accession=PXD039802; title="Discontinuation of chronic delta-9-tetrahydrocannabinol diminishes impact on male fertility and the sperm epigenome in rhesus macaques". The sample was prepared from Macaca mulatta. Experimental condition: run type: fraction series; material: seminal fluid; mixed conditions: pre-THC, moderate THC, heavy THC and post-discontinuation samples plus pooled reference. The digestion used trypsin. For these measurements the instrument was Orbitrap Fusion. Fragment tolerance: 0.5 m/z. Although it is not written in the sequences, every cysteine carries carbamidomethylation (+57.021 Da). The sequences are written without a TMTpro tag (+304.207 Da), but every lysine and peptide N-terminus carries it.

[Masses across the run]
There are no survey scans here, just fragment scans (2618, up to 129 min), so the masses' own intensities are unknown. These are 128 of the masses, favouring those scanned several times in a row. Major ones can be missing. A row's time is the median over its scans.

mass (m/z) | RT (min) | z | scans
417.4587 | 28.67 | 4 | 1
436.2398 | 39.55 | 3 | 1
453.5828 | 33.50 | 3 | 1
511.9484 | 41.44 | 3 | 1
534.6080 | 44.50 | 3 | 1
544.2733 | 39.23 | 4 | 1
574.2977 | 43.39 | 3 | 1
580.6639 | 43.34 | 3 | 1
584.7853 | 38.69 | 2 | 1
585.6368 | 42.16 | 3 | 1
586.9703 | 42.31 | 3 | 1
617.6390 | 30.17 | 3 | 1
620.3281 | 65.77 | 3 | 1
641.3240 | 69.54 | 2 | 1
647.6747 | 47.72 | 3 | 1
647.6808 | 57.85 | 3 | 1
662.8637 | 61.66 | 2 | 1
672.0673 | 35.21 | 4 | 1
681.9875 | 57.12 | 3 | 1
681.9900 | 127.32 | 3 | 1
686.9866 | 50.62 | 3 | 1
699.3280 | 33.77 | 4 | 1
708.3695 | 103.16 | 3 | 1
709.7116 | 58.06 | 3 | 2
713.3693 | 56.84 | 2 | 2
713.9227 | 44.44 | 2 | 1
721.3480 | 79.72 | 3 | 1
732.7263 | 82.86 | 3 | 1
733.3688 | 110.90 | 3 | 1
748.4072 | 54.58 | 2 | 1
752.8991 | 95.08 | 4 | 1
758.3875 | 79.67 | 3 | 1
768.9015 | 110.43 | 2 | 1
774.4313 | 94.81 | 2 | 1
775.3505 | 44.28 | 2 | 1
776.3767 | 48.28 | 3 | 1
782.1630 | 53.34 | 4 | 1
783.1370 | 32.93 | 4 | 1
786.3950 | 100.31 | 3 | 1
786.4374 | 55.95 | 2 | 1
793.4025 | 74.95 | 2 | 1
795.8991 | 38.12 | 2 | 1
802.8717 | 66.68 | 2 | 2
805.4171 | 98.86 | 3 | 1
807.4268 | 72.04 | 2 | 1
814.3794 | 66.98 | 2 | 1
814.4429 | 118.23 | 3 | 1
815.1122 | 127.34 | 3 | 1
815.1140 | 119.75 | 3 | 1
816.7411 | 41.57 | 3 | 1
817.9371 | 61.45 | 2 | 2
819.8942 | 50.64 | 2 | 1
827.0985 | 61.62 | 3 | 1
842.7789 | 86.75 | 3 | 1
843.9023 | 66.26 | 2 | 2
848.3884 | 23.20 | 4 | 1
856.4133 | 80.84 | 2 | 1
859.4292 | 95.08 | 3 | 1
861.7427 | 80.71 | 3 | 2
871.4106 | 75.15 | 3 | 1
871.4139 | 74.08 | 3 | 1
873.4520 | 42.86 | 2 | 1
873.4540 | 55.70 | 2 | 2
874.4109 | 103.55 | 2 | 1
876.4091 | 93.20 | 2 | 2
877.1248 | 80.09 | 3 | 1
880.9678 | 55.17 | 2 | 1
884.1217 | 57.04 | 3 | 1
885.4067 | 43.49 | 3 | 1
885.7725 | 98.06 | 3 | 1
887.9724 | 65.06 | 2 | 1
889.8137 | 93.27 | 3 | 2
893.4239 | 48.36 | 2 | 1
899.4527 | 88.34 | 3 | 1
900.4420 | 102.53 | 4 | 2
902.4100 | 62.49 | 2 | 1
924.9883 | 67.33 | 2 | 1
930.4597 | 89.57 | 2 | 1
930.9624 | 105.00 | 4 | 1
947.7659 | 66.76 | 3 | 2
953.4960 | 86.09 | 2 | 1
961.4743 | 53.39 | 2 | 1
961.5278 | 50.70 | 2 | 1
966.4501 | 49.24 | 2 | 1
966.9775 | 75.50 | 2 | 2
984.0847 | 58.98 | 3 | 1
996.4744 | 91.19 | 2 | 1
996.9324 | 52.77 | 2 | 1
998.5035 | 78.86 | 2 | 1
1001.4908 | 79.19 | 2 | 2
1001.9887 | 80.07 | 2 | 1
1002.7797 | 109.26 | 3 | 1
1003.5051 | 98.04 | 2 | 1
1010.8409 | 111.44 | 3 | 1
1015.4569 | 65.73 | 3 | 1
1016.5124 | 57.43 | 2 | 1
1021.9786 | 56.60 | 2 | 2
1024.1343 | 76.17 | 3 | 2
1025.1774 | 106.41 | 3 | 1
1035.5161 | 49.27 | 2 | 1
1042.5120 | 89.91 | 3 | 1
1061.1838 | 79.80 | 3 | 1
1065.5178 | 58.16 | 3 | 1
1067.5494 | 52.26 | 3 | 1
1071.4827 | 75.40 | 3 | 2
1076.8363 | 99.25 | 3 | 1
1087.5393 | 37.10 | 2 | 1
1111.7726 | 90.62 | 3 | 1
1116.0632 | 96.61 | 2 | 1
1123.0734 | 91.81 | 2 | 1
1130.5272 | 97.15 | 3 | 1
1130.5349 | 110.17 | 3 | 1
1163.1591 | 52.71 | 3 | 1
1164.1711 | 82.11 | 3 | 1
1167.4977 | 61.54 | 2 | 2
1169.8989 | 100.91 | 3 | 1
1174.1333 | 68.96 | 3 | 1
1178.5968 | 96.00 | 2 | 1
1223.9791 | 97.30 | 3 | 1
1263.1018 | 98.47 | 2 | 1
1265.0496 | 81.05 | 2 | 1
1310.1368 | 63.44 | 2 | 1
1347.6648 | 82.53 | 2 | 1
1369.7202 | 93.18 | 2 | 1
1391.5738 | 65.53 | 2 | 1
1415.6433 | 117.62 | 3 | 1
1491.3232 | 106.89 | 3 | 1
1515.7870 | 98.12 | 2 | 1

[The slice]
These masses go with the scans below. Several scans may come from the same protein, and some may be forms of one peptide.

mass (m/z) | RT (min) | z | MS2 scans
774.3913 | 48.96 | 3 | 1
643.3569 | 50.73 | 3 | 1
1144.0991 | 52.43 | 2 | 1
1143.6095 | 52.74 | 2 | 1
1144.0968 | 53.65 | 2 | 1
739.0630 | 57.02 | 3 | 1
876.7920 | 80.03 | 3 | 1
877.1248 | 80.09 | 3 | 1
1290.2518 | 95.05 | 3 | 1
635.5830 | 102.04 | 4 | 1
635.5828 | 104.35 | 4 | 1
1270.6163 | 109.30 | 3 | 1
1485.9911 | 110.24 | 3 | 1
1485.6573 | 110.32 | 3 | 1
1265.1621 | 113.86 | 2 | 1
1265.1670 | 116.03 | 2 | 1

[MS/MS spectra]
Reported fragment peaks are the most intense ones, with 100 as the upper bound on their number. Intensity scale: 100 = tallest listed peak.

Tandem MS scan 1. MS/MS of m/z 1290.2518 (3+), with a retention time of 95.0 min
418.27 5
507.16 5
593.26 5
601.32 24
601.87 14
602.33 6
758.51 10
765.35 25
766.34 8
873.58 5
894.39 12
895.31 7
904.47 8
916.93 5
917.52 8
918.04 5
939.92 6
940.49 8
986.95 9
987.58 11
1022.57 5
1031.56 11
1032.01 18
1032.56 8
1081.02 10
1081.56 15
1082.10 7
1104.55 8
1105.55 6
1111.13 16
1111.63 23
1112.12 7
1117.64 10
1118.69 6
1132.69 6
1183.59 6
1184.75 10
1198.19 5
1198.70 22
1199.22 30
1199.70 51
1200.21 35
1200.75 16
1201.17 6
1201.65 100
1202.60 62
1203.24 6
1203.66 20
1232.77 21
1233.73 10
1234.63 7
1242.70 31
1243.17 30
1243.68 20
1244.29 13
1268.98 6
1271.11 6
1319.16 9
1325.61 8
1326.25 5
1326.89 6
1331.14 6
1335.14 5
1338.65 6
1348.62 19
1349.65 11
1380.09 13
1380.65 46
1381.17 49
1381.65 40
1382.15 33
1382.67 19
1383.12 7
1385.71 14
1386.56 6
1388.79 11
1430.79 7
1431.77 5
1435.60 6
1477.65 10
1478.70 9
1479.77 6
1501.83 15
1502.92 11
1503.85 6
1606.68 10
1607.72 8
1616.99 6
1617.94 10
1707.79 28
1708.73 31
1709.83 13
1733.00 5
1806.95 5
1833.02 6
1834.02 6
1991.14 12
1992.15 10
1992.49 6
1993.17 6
Fragment annotation: [(593.26, "y5"), (765.35, "y7"), (894.39, "y8"), (1104.55, "y10"), (1201.65, "y11"), (601.32, "y11++"), (1348.62, "y12"), (1477.65, "y13"), (1606.68, "y14"), (1707.79, "y15"), (1806.95, "y16"), (418.27, "b1"), (758.51, "b5"), (873.58, "b6"), (1117.64, "b8"), (1232.77, "b9"), (1430.79, "b11"), (1501.83, "b12"), (1616.99, "b13"), (1833.02, "b15"), (1991.14, "b17"), (1031.56, "b18++"), (1081.02, "b19++"), (1183.59, "y11-H2O"), (986.95, "b17-H2O++"), (1022.57, "b18-H2O++"), (766.34, "y7 isotope"), (895.31, "y8 isotope"), (1105.55, "y10 isotope"), (1118.69, "b8 isotope"), (1202.60, "y11 isotope"), (1233.73, "b9 isotope"), (1349.65, "y12 isotope"), (1431.77, "b11 isotope"), (1478.70, "y13 isotope"), (1502.92, "b12 isotope"), (1607.72, "y14 isotope"), (1708.73, "y15 isotope"), (1834.02, "b15 isotope"), (1992.15, "b17 isotope")]
Call: LGLGIDEDDPTADDTSAAVTEEM(+15.99)PPLEGDDDTSR isolated at M+1
ID confidence: fairly confident, 85%

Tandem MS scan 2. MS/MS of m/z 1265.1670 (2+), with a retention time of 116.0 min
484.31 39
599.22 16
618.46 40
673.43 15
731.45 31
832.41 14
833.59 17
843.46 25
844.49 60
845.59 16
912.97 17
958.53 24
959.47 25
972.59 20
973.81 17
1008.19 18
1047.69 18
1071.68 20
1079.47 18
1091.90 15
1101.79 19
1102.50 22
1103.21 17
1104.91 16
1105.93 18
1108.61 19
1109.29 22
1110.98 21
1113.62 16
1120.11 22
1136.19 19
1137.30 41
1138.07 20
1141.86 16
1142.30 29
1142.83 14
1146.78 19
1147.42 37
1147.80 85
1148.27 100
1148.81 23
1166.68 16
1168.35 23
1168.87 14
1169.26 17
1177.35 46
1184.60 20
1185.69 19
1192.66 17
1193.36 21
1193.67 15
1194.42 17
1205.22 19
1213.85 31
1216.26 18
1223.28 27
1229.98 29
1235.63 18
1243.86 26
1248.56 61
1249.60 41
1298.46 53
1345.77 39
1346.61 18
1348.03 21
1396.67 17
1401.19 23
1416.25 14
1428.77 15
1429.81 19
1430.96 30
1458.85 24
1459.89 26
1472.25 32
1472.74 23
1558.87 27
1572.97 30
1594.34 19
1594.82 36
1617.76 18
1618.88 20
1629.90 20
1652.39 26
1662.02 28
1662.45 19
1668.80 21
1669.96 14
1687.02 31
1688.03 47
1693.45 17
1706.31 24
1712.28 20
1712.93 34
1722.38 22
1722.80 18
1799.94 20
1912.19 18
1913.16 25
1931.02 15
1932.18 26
Fragment annotation: [(484.31, "y4"), (599.22, "y5"), (843.46, "y7"), (958.53, "y8"), (1071.68, "y9"), (1184.60, "y10"), (1428.77, "y12"), (618.46, "b3"), (731.45, "b4"), (844.49, "b5"), (972.59, "b6"), (1101.79, "b7"), (1345.77, "b9"), (1458.85, "b10"), (1687.02, "b12"), (1931.02, "b14"), (1668.80, "y14-NH3 or b12-H2O"), (845.59, "b5 isotope"), (1185.69, "y10 isotope"), (1346.61, "b9 isotope"), (1459.89, "b10 isotope")]
Call: ALEILQEEDLIDEDDIPVR
ID confidence: confident, 99%

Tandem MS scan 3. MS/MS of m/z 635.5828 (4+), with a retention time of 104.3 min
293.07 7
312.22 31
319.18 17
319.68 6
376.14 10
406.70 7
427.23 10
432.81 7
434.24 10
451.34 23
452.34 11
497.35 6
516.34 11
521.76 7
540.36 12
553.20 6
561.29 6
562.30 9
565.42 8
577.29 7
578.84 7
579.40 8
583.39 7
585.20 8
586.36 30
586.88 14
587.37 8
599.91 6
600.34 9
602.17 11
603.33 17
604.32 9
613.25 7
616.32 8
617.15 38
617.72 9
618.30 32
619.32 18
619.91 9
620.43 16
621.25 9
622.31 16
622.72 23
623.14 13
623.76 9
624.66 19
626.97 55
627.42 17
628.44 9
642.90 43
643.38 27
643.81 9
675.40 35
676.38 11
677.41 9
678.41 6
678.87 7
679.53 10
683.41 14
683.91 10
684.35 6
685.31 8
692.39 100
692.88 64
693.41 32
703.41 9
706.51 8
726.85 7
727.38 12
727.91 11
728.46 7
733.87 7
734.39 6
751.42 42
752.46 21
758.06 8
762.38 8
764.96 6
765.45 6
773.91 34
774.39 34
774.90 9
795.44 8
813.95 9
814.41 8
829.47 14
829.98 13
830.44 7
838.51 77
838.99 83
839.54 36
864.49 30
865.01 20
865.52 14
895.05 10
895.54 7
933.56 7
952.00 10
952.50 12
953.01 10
Fragment annotation: [(312.22, "y2"), (427.23, "y3"), (540.36, "y4"), (751.42, "y6"), (578.84, "y9++"), (813.95, "y13++"), (434.24, "b1"), (562.30, "b3"), (675.40, "b4"), (586.36, "b8++"), (642.90, "b9++"), (692.39, "b10++"), (774.39, "b11++"), (838.51, "b12++"), (895.05, "b13++"), (952.00, "b14++"), (734.39, "y6-NH3"), (864.49, "y7 or y14++"), (676.38, "b4 isotope"), (752.46, "y6 isotope")]
Call: EGAIHTEELVYELNPLDHR
ID confidence: confident, 99%

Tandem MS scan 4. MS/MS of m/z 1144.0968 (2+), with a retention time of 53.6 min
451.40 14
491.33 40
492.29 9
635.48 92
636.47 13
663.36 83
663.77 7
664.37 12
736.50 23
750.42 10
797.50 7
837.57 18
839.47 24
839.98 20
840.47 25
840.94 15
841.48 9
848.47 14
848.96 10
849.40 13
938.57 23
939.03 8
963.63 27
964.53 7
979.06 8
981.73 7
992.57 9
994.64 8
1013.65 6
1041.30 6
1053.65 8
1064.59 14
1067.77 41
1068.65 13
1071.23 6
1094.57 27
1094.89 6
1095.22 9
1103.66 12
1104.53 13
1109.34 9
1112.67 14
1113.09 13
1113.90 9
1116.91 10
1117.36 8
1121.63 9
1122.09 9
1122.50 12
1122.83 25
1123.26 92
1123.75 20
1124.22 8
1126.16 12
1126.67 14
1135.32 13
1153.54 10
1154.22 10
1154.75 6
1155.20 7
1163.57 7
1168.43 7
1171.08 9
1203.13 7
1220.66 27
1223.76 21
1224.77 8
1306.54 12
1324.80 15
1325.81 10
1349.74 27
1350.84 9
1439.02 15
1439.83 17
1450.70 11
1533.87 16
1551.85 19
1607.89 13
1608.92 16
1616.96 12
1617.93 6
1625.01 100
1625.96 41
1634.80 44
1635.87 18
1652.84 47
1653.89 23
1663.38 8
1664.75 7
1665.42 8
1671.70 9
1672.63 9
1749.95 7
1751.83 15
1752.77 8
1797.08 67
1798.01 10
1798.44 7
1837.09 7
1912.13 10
Fragment annotation: [(451.40, "y1"), (635.48, "y3"), (736.50, "y4"), (837.57, "y5"), (938.57, "y6"), (1067.77, "y7"), (1223.76, "y9"), (1324.80, "y10"), (1625.01, "y13"), (1797.08, "y15"), (1912.13, "y16"), (491.33, "b2"), (663.36, "b4"), (750.42, "b5"), (963.63, "b7"), (1064.59, "b8"), (1121.63, "b9"), (1220.66, "b10"), (1349.74, "b11"), (1450.70, "b12"), (1551.85, "b13"), (1652.84, "b14"), (1749.95, "b15"), (1837.09, "b16"), (1607.89, "y13-NH3"), (1103.66, "b9-H2O"), (1104.53, "b9-NH3"), (1533.87, "b13-H2O"), (1634.80, "b14-H2O"), (1135.32, "p-H2O++"), (492.29, "b2 isotope"), (636.47, "y3 isotope"), (964.53, "b7 isotope"), (1068.65, "y7 isotope"), (1224.77, "y9 isotope"), (1325.81, "y10 isotope"), (1350.84, "b11 isotope"), (1608.92, "y13-NH3 isotope"), (1625.96, "y13 isotope"), (1653.89, "b14 isotope"), (1798.01, "y15 isotope")]
Call: ADGN(+0.98)SVNTGVETTTPSK
ID confidence: fairly confident, 95%

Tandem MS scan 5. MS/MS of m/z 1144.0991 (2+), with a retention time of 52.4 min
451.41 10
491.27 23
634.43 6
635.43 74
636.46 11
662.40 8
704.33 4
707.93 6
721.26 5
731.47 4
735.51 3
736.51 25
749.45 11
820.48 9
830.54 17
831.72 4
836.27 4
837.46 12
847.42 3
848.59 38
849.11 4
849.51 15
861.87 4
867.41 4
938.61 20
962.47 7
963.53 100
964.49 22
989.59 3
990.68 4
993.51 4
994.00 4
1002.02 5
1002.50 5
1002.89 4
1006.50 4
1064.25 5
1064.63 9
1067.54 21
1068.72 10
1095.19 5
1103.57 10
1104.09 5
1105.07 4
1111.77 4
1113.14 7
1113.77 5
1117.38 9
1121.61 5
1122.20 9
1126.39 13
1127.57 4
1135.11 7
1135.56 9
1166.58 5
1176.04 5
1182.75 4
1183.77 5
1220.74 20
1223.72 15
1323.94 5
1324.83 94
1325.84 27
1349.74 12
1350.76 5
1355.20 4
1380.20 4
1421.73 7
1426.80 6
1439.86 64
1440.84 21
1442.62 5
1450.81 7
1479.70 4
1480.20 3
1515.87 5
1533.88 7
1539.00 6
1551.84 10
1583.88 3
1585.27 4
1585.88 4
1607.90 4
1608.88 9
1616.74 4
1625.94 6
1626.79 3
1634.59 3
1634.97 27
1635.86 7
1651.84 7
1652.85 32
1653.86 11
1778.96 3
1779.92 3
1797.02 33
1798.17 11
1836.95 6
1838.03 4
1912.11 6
Same precursor as scan 4. A modification may sit on another residue here, which would move the fragments between the two sites. The peaks in common include that scan's y4, y5, y6, y7, y9, y10, y15 and y16.
Fragment annotation: [(451.41, "y1"), (635.43, "y3"), (736.51, "y4"), (837.46, "y5"), (938.61, "y6"), (1067.54, "y7"), (1223.72, "y9"), (1324.83, "y10"), (1439.86, "y11"), (1539.00, "y12"), (1625.94, "y13"), (1797.02, "y15"), (1912.11, "y16"), (491.27, "b2"), (662.40, "b4"), (749.45, "b5"), (848.59, "b6"), (963.53, "b7"), (1064.63, "b8"), (1121.61, "b9"), (1220.74, "b10"), (1349.74, "b11"), (1450.81, "b12"), (1551.84, "b13"), (1652.85, "b14"), (1836.95, "b16"), (1421.73, "y11-H2O"), (1607.90, "y13-H2O"), (1608.88, "y13-NH3"), (1778.96, "y15-H2O"), (731.47, "b5-H2O"), (830.54, "b6-H2O"), (1103.57, "b9-H2O"), (1533.88, "b13-H2O"), (1634.97, "b14-H2O"), (634.43, "a4"), (820.48, "a6 or y5-NH3"), (1135.11, "p-H2O++"), (636.46, "y3 isotope"), (831.72, "b6-H2O isotope"), (964.49, "b7 isotope"), (1068.72, "y7 isotope"), (1325.84, "y10 isotope"), (1350.76, "b11 isotope"), (1440.84, "y11 isotope"), (1626.79, "y13 isotope"), (1653.86, "b14 isotope"), (1798.17, "y15 isotope"), (1838.03, "b16 isotope")]
Call: ADGNSVN(+0.98)TGVETTTPSK
ID confidence: confident, 98%

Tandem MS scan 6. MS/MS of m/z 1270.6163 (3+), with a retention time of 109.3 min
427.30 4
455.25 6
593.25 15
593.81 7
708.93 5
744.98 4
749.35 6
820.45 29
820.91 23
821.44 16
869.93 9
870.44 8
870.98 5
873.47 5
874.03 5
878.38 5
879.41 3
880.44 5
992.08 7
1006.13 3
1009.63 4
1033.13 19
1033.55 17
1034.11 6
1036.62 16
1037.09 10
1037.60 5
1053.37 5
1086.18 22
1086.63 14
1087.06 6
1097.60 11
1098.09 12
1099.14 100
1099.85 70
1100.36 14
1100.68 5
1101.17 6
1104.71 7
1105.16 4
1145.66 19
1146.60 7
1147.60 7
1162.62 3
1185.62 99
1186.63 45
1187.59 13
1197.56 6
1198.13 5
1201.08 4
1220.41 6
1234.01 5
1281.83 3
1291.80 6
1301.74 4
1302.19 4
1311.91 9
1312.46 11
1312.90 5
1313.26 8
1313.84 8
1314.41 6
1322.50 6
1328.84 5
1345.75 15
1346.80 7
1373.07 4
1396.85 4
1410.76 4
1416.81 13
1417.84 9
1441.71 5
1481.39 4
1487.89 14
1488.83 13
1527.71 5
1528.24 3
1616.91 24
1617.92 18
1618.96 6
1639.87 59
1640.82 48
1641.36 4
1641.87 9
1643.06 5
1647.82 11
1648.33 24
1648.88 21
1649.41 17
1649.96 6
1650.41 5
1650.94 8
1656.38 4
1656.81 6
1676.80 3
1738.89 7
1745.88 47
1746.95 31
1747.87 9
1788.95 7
Fragment annotation: [(749.35, "y7"), (878.38, "y8"), (1185.62, "y11"), (593.25, "y11++"), (1639.87, "y15"), (820.45, "y15++"), (1738.89, "y16"), (869.93, "y16++"), (1033.13, "y20++"), (1097.60, "y21++"), (1197.56, "y23++"), (1345.75, "b10"), (1416.81, "b11"), (1487.89, "b12"), (1616.91, "b13"), (1745.88, "b14"), (1036.62, "b18++"), (1086.18, "b19++"), (992.08, "b17-H2O++"), (879.41, "y8 isotope"), (1186.63, "y11 isotope"), (1346.80, "b10 isotope"), (1417.84, "b11 isotope"), (1488.83, "b12 isotope"), (1617.92, "b13 isotope"), (1640.82, "y15 isotope"), (1746.95, "b14 isotope")]
Call: LGLGIDEDEVAAEEPSAAVPDEIPPLEGDEDASR
ID confidence: fairly confident, 90%

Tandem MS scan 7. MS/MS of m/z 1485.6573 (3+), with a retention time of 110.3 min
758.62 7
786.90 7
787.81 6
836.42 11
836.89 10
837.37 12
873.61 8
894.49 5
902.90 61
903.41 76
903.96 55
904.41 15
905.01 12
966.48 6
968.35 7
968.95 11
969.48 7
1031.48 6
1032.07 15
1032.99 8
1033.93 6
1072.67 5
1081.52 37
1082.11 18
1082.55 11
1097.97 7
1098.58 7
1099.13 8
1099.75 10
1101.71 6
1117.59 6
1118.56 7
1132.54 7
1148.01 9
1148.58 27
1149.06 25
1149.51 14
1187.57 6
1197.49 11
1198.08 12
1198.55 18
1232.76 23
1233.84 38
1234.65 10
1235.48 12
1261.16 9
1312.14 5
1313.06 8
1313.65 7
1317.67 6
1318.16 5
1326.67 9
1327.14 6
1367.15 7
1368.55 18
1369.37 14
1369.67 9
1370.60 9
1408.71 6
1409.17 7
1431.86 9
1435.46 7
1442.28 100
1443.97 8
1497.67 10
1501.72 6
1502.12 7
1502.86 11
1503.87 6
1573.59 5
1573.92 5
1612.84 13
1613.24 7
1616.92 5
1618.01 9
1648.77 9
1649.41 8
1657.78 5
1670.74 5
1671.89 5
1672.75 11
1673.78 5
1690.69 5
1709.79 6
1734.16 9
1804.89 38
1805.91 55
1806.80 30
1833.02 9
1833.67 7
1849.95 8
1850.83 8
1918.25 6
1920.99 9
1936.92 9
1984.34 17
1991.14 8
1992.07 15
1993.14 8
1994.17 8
Fragment annotation: [(966.48, "y8"), (1081.52, "y9"), (1368.55, "y12"), (1497.67, "y13"), (1804.89, "y16"), (902.90, "y16++"), (1148.01, "y20++"), (1197.49, "y21++"), (1312.14, "y24++"), (758.62, "b5"), (873.61, "b6"), (1117.59, "b8"), (1232.76, "b9"), (1501.72, "b12"), (1616.92, "b13"), (1833.02, "b15"), (1690.69, "y15-NH3"), (1099.75, "b8-H2O"), (1991.14, "y37++ or b17"), (1369.37, "y12 isotope")]
Call: LGLGIDEDDPTADDTSAAVTEEMPPLEGDDDTSRMEEVD
ID confidence: fairly confident, 90%

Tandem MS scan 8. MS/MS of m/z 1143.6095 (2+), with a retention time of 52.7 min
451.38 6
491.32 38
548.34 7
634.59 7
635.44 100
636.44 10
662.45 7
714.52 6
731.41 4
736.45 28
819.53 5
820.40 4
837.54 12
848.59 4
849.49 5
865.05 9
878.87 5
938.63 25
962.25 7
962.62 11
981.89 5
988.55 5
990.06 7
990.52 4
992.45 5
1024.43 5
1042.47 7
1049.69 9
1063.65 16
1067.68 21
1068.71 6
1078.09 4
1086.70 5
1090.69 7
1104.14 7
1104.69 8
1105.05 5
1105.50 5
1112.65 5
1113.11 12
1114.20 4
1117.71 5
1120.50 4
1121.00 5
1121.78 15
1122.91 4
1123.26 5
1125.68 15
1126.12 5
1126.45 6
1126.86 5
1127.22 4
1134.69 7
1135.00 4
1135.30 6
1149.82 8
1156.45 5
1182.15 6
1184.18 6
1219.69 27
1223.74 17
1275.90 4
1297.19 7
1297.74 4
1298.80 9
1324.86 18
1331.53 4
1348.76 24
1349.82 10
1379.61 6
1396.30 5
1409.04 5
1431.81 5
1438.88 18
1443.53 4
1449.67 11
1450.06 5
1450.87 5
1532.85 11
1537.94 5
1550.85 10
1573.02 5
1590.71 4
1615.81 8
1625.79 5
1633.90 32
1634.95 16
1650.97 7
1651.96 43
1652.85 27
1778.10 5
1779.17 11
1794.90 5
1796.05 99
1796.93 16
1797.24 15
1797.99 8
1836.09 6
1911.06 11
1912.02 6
Compared with scan 4, this peptide measures about 0.97 Da lighter. Shared peaks include that scan's y1, y3, y4, y5, y6, y7, y9 and y10.
Fragment annotation: [(451.38, "y1"), (635.44, "y3"), (736.45, "y4"), (837.54, "y5"), (938.63, "y6"), (1067.68, "y7"), (1223.74, "y9"), (1324.86, "y10"), (1438.88, "y11"), (1537.94, "y12"), (1796.05, "y15"), (1911.06, "y16"), (491.32, "b2"), (548.34, "b3"), (662.45, "b4"), (848.59, "b6"), (962.62, "b7"), (1063.65, "b8"), (1120.50, "b9"), (1219.69, "b10"), (1348.76, "b11"), (1449.67, "b12"), (1550.85, "b13"), (1651.96, "b14"), (1836.09, "b16"), (819.53, "y5-H2O"), (1049.69, "y7-H2O"), (1778.10, "y15-H2O"), (731.41, "b5-H2O"), (1431.81, "b12-H2O"), (1532.85, "b13-H2O"), (1633.90, "b14-H2O"), (1134.69, "p-H2O++"), (636.44, "y3 isotope"), (1068.71, "y7 isotope"), (1349.82, "b11 isotope"), (1634.95, "b14-H2O isotope"), (1652.85, "b14 isotope"), (1796.93, "y15 isotope"), (1912.02, "y16 isotope")]
Call: ADGNSVNTGVETTTPSK
ID confidence: confident, 99%

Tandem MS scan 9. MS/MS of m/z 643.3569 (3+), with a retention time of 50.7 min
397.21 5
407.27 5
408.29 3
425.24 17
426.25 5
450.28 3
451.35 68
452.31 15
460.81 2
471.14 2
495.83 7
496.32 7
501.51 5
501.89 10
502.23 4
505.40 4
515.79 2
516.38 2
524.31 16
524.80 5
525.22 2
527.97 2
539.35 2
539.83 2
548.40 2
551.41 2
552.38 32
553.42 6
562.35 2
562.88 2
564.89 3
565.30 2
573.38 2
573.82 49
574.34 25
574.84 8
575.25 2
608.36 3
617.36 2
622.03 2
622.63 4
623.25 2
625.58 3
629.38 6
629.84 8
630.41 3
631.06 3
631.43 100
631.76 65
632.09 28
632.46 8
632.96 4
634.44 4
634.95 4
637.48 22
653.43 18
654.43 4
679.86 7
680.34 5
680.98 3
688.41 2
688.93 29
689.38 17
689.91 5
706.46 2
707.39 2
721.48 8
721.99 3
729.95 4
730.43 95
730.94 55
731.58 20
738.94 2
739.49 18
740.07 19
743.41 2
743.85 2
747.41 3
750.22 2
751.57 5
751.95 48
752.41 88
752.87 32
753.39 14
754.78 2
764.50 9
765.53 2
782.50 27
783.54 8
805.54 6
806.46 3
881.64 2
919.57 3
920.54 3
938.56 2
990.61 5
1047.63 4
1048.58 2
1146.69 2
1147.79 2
Fragment annotation: [(451.35, "y1"), (552.38, "y2"), (653.43, "y3"), (782.50, "y4"), (881.64, "y5"), (938.56, "y6"), (706.46, "b5"), (805.54, "b6"), (919.57, "b7"), (990.61, "b8"), (1047.63, "b9"), (524.31, "b9++"), (1146.69, "b10"), (573.82, "b10++"), (688.93, "b12++"), (739.49, "b13++"), (764.50, "y4-H2O"), (730.43, "b13-H2O++"), (637.48, "p-H2O+++"), (452.31, "y1 isotope"), (553.42, "y2 isotope"), (654.43, "y3 isotope"), (765.53, "y4-H2O isotope"), (783.54, "y4 isotope"), (806.46, "b6 isotope"), (1048.58, "b9 isotope"), (1147.79, "b10 isotope")]
Call: ADGSAVNAGVETTK
ID confidence: fairly confident, 90%

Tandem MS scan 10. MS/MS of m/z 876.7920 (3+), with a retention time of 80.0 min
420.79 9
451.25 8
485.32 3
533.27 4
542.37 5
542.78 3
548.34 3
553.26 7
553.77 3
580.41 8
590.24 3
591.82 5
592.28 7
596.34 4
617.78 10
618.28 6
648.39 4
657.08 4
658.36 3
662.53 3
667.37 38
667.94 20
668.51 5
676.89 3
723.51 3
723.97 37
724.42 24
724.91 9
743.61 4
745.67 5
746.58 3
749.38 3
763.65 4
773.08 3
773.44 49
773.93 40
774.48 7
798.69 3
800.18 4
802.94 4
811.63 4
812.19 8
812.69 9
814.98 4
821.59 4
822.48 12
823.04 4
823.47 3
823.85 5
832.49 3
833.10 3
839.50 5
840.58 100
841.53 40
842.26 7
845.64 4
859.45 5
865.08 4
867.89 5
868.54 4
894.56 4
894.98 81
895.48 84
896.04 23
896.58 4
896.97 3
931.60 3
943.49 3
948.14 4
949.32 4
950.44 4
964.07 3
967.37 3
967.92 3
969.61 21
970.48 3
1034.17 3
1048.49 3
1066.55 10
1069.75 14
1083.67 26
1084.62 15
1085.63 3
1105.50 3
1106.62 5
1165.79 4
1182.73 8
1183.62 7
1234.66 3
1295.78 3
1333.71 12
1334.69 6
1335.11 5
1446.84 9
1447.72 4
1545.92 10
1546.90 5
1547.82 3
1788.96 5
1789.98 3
Fragment annotation: [(451.25, "y1"), (580.41, "y2"), (743.61, "y3"), (840.58, "y4"), (420.79, "y4++"), (969.61, "y5"), (485.32, "y5++"), (1083.67, "y6"), (542.37, "y6++"), (1182.73, "y7"), (1295.78, "y8"), (812.19, "y11++"), (548.34, "b2"), (1234.66, "b10"), (617.78, "b10++"), (1333.71, "b11"), (667.37, "b11++"), (1446.84, "b12"), (723.97, "b12++"), (1545.92, "b13"), (773.44, "b13++"), (1788.96, "b15"), (894.98, "b15++"), (822.48, "y4-H2O"), (1066.55, "y6-NH3"), (931.60, "b7-H2O"), (841.53, "y4 isotope"), (970.48, "y5 isotope"), (1084.62, "y6 isotope"), (1183.62, "y7 isotope"), (1334.69, "b11 isotope"), (1447.72, "b12 isotope"), (1546.90, "b13 isotope"), (1789.98, "b15 isotope")]
Call: NETGGGEGVEVLVNEPYEK
ID confidence: confident, 99%

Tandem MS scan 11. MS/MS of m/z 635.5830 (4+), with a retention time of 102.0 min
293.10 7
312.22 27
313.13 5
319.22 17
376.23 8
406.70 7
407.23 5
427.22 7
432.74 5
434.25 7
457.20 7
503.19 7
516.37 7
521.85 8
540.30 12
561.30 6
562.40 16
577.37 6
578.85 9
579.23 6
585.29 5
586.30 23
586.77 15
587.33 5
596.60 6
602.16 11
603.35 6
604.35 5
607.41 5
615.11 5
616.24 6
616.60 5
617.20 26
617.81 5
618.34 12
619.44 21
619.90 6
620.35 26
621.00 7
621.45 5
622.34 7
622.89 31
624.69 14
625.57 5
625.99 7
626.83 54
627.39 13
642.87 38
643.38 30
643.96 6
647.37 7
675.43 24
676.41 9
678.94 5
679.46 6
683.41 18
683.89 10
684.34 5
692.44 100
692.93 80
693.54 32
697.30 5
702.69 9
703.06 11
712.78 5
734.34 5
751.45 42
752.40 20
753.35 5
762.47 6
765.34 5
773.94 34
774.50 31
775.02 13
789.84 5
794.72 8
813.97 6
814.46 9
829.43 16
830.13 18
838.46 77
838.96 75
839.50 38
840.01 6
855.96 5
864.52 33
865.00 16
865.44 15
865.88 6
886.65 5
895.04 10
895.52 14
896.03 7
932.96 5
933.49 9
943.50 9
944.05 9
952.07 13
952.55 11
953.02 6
Same precursor as scan 3, but 2 min earlier. Shared peaks include that scan's b12++, b13++, b14++, y2, y3, y4, y6 and y9++.
Fragment annotation: [(312.22, "y2"), (427.22, "y3"), (540.30, "y4"), (319.22, "y5++"), (751.45, "y6"), (864.52, "y7"), (578.85, "y9++"), (703.06, "y18+++"), (434.25, "b1"), (562.40, "b3"), (675.43, "b4"), (586.30, "b8++"), (642.87, "b9++"), (692.44, "b10++"), (773.94, "b11++"), (838.46, "b12++"), (895.04, "b13++"), (952.07, "b14++"), (619.44, "y5-H2O or y10-H2O++"), (676.41, "b4 isotope"), (752.40, "y6 isotope")]
Call: EGAIHTEELVYELNPLDHR
ID confidence: confident, 99%

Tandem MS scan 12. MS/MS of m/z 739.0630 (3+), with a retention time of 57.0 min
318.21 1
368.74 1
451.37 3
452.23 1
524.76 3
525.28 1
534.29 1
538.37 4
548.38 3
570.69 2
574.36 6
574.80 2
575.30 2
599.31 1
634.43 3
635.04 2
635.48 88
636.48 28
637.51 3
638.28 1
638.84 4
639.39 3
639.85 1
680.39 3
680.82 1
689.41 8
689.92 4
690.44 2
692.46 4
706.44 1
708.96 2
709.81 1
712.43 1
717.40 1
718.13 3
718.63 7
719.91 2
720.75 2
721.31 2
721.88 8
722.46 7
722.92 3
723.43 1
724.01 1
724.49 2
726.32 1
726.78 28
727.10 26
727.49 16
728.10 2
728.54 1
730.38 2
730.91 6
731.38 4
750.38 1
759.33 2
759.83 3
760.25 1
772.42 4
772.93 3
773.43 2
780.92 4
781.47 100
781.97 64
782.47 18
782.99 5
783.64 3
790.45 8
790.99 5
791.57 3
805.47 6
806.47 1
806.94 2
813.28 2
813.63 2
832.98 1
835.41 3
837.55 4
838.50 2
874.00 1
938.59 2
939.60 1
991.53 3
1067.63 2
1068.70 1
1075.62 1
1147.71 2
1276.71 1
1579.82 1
Relative to scan 8, the neutral mass is about 71.04 Da lighter. Recurring here: that scan's y1, y3 and y5.
Fragment annotation: [(451.37, "y1"), (538.37, "y2"), (635.48, "y3"), (837.55, "y5"), (639.39, "b10++"), (689.92, "b11++"), (790.99, "b13++"), (574.36, "b3-NH3"), (759.33, "b5-H2O"), (731.38, "b12-H2O++"), (781.97, "b13-H2O++"), (452.23, "y1 isotope"), (636.48, "y3 isotope"), (838.50, "y5 isotope")]
Call: DGNSVNTGVETTTPSK
ID confidence: confident, 99%

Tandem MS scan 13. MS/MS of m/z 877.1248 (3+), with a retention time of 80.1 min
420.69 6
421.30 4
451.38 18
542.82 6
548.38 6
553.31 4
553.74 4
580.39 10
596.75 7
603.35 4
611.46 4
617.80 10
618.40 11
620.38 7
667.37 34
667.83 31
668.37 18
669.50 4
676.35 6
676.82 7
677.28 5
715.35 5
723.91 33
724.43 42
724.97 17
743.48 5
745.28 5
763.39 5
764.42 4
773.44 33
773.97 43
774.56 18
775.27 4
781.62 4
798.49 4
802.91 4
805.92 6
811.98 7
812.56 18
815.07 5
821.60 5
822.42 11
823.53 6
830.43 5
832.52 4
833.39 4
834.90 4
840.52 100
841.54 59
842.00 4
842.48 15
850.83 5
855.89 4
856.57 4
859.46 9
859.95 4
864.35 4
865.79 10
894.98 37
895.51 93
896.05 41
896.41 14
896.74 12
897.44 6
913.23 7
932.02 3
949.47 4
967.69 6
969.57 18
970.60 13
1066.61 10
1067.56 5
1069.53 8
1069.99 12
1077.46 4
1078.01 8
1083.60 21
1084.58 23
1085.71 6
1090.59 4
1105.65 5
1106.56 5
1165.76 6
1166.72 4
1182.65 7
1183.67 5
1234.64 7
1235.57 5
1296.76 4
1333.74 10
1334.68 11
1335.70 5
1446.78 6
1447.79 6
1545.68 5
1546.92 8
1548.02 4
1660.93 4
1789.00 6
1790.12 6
Fragment annotation: [(451.38, "y1"), (580.39, "y2"), (743.48, "y3"), (840.52, "y4"), (969.57, "y5"), (1083.60, "y6"), (1182.65, "y7"), (811.98, "y11++"), (548.38, "b2"), (763.39, "b5"), (949.47, "b7"), (553.31, "b9++"), (1234.64, "b10"), (617.80, "b10++"), (1333.74, "b11"), (667.37, "b11++"), (1446.78, "b12"), (723.91, "b12++"), (773.44, "b13++"), (830.43, "b14++"), (1789.00, "b15"), (894.98, "b15++"), (822.42, "y4-H2O"), (1066.61, "y6-NH3"), (896.05, "y13-H2O++"), (841.54, "y4 isotope"), (970.60, "y5 isotope"), (1067.56, "y6-NH3 isotope"), (1183.67, "y7 isotope"), (1235.57, "b10 isotope"), (1447.79, "b12 isotope"), (1790.12, "b15 isotope")]
Call: NETGGGEGVEVLVNEPYEK isolated at M+1
ID confidence: tentative, 45%
Runners-up: NETGGGEGVEVLVN(+0.98)EPYEK (tentative, 40%)
The 1 Da shift has two readings: isotope or deamidation.

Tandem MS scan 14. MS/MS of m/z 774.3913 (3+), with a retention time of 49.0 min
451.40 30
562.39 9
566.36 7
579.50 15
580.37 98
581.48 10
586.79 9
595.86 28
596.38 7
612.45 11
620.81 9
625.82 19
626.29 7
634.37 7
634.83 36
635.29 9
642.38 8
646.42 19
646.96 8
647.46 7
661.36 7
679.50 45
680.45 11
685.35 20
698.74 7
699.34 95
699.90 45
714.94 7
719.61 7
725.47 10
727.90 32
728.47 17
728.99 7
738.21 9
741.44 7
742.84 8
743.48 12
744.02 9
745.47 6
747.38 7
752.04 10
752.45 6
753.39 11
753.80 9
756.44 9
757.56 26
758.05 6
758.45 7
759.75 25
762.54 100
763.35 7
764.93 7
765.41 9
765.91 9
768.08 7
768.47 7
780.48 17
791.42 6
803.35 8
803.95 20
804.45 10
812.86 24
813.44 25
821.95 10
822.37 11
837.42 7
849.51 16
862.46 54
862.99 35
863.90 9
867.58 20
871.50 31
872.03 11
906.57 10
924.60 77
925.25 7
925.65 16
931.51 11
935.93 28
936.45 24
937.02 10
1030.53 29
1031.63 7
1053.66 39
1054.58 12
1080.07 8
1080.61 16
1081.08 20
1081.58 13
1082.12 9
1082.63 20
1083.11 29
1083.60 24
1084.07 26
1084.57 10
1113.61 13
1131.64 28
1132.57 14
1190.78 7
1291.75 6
Fragment annotation: [(451.40, "y1"), (580.37, "y2"), (679.50, "y3"), (780.48, "y4"), (867.58, "y5"), (924.60, "y6"), (1053.66, "y7"), (1190.78, "y8"), (595.86, "y8++"), (1291.75, "y9"), (646.42, "y9++"), (642.38, "b3"), (931.51, "b5"), (1030.53, "b6"), (1131.64, "b7"), (566.36, "b7++"), (634.83, "b8++"), (699.34, "b9++"), (727.90, "b10++"), (821.95, "b12++"), (871.50, "b13++"), (935.93, "b14++"), (562.39, "y2-H2O"), (906.57, "y6-H2O"), (1113.61, "b7-H2O"), (862.46, "b13-H2O++"), (762.54, "b11-H2O++ or y4-H2O"), (768.47, "p-H2O+++"), (581.48, "y2 isotope"), (680.45, "y3 isotope"), (1031.63, "b6 isotope"), (1054.58, "y7 isotope"), (1132.57, "b7 isotope")]
Call: SYSCQ(+0.98)VTHEGSTVEK
ID confidence: leaning, 70%

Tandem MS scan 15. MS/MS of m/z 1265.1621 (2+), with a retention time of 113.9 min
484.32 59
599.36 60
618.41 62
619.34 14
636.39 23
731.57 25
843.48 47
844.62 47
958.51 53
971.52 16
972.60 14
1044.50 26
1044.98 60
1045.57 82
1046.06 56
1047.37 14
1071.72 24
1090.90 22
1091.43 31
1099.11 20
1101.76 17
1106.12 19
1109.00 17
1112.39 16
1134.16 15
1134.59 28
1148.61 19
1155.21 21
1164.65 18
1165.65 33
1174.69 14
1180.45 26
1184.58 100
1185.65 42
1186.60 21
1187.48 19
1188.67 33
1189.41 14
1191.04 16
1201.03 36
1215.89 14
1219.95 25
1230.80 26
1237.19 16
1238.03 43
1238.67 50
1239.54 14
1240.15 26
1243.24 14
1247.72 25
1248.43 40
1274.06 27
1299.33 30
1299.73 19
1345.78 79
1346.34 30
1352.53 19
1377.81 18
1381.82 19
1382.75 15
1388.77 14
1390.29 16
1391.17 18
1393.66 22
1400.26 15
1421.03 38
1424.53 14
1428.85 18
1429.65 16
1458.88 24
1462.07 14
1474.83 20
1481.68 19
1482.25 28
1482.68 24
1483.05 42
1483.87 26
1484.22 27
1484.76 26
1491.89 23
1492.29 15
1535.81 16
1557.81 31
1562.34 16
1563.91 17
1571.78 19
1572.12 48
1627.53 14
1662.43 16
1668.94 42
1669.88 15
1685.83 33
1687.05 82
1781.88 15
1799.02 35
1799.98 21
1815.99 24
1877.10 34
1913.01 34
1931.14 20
The same precursor as scan 2, but 2 min earlier. Recurring here: that scan's b14, y4, y5, y7, y8, y9, y10 and y12.
Fragment annotation: [(484.32, "y4"), (599.36, "y5"), (843.48, "y7"), (958.51, "y8"), (1071.72, "y9"), (1184.58, "y10"), (1299.73, "y11"), (1428.85, "y12"), (1557.81, "y13"), (1685.83, "y14"), (1799.02, "y15"), (618.41, "b3"), (731.57, "b4"), (844.62, "b5"), (1101.76, "b7"), (1230.80, "b8"), (1345.78, "b9"), (1458.88, "b10"), (1572.12, "b11"), (1687.05, "b12"), (1815.99, "b13"), (1931.14, "b14"), (1781.88, "y15-NH3"), (1913.01, "b14-H2O"), (619.34, "b3 isotope"), (1185.65, "y10 isotope"), (1429.65, "y12 isotope"), (1799.98, "y15 isotope")]
Call: ALEILQEEDLIDEDDIPVR
ID confidence: confident, 99%

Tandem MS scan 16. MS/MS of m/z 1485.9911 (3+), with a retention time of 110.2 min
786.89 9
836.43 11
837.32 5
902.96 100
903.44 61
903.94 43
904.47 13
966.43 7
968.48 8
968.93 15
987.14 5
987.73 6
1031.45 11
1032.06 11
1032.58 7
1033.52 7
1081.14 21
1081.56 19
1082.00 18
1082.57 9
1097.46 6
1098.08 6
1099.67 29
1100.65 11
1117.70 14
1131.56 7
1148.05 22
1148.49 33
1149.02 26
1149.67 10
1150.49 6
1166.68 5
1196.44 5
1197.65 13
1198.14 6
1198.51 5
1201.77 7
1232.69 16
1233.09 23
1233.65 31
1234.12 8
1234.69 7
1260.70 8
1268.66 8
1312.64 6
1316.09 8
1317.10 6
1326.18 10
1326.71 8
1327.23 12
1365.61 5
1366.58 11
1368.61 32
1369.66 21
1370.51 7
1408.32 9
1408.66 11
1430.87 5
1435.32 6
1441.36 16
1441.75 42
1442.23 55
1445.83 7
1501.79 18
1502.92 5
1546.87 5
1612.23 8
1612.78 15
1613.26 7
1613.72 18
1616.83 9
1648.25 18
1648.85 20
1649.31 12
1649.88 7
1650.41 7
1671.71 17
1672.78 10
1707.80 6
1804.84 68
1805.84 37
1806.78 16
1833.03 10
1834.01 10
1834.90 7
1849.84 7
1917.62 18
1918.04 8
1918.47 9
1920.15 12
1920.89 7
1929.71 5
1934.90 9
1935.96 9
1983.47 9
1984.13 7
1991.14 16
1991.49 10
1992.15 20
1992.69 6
Fragment annotation: [(966.43, "y8"), (1081.56, "y9"), (1368.61, "y12"), (1707.80, "y15"), (1804.84, "y16"), (902.96, "y16++"), (968.48, "y17++"), (1097.46, "y19++"), (1148.05, "y20++"), (1197.65, "y21++"), (1233.09, "y22++"), (1268.66, "y23++"), (1612.23, "y30++"), (1117.70, "b8"), (1232.69, "b9"), (1430.87, "b11"), (1501.79, "b12"), (1616.83, "b13"), (1833.03, "b15"), (1081.14, "b19++"), (1131.56, "b20++"), (1260.70, "b22++"), (1326.18, "b23++"), (1917.62, "b34++"), (1099.67, "b8-H2O"), (1991.14, "y37++ or b17"), (1100.65, "b8-H2O isotope"), (1369.66, "y12 isotope"), (1502.92, "b12 isotope"), (1805.84, "y16 isotope"), (1834.01, "b15 isotope")]
Call: LGLGIDEDDPTADDTSAAVTEEMPPLEGDDDTSRMEEVD isolated at M+1
ID confidence: fairly confident, 90%

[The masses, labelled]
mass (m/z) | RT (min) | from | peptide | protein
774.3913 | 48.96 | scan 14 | SYSCQ(+0.98)VTHEGSTVEK (uncertain) | Ig-like domain-containing protein (F7GMK4), if the peptide is right
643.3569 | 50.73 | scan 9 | ADGSAVNAGVETTK | a variant or close relative of Ig-like domain-containing protein (F7GMK4)
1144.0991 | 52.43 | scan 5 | ADGNSVN(+0.98)TGVETTTPSK | Ig-like domain-containing protein (F7GMK4)
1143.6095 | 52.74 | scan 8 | ADGNSVNTGVETTTPSK | Ig-like domain-containing protein (F7GMK4)
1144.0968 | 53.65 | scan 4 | ADGN(+0.98)SVNTGVETTTPSK | Ig-like domain-containing protein (F7GMK4)
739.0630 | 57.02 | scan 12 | DGNSVNTGVETTTPSK | Ig-like domain-containing protein (F7GMK4)
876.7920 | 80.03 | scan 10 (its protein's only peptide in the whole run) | NETGGGEGVEVLVNEPYEK | PITPNA (rests on one peptide)
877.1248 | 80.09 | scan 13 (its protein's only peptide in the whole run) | NETGGGEGVEVLVNEPYEK isolated at M+1 (uncertain) | PITPNA (rests on one peptide)
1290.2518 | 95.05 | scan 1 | LGLGIDEDDPTADDTSAAVTEEM(+15.99)PPLEGDDDTSR isolated at M+1 | HSP90AA1
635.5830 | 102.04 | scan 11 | EGAIHTEELVYELNPLDHR | Uncharacterized protein (A0A1D5Q2R8)
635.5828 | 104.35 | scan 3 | EGAIHTEELVYELNPLDHR | Uncharacterized protein (A0A1D5Q2R8)
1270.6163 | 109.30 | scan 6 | LGLGIDEDEVAAEEPSAAVPDEIPPLEGDEDASR | a variant or close relative of HSP90AA1
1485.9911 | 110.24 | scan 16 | LGLGIDEDDPTADDTSAAVTEEMPPLEGDDDTSRMEEVD isolated at M+1 | HSP90AA1
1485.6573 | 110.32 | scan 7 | LGLGIDEDDPTADDTSAAVTEEMPPLEGDDDTSRMEEVD | HSP90AA1
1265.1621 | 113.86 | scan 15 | ALEILQEEDLIDEDDIPVR | Uncharacterized protein (A0A1D5Q2R8)
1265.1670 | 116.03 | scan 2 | ALEILQEEDLIDEDDIPVR | Uncharacterized protein (A0A1D5Q2R8)

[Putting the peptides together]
- Scans 1, 6, 7 and 16: 3 peptides of Heat shock protein 90 alpha family class A member 1 (HSP90AA1, A0A5F8ARZ4) or of its close relatives.
- Scans 2, 3, 11 and 15: 2 peptides of Uncharacterized protein (LOC721200, A0A1D5Q2R8). These scans cover residues 756-774 and 935-953 of its 1743 residues.
- Scans 4, 5, 8, 9 and 12: 3 peptides of Ig-like domain-containing protein (F7GMK4) or of its close relatives. Scan 14 may belong here too.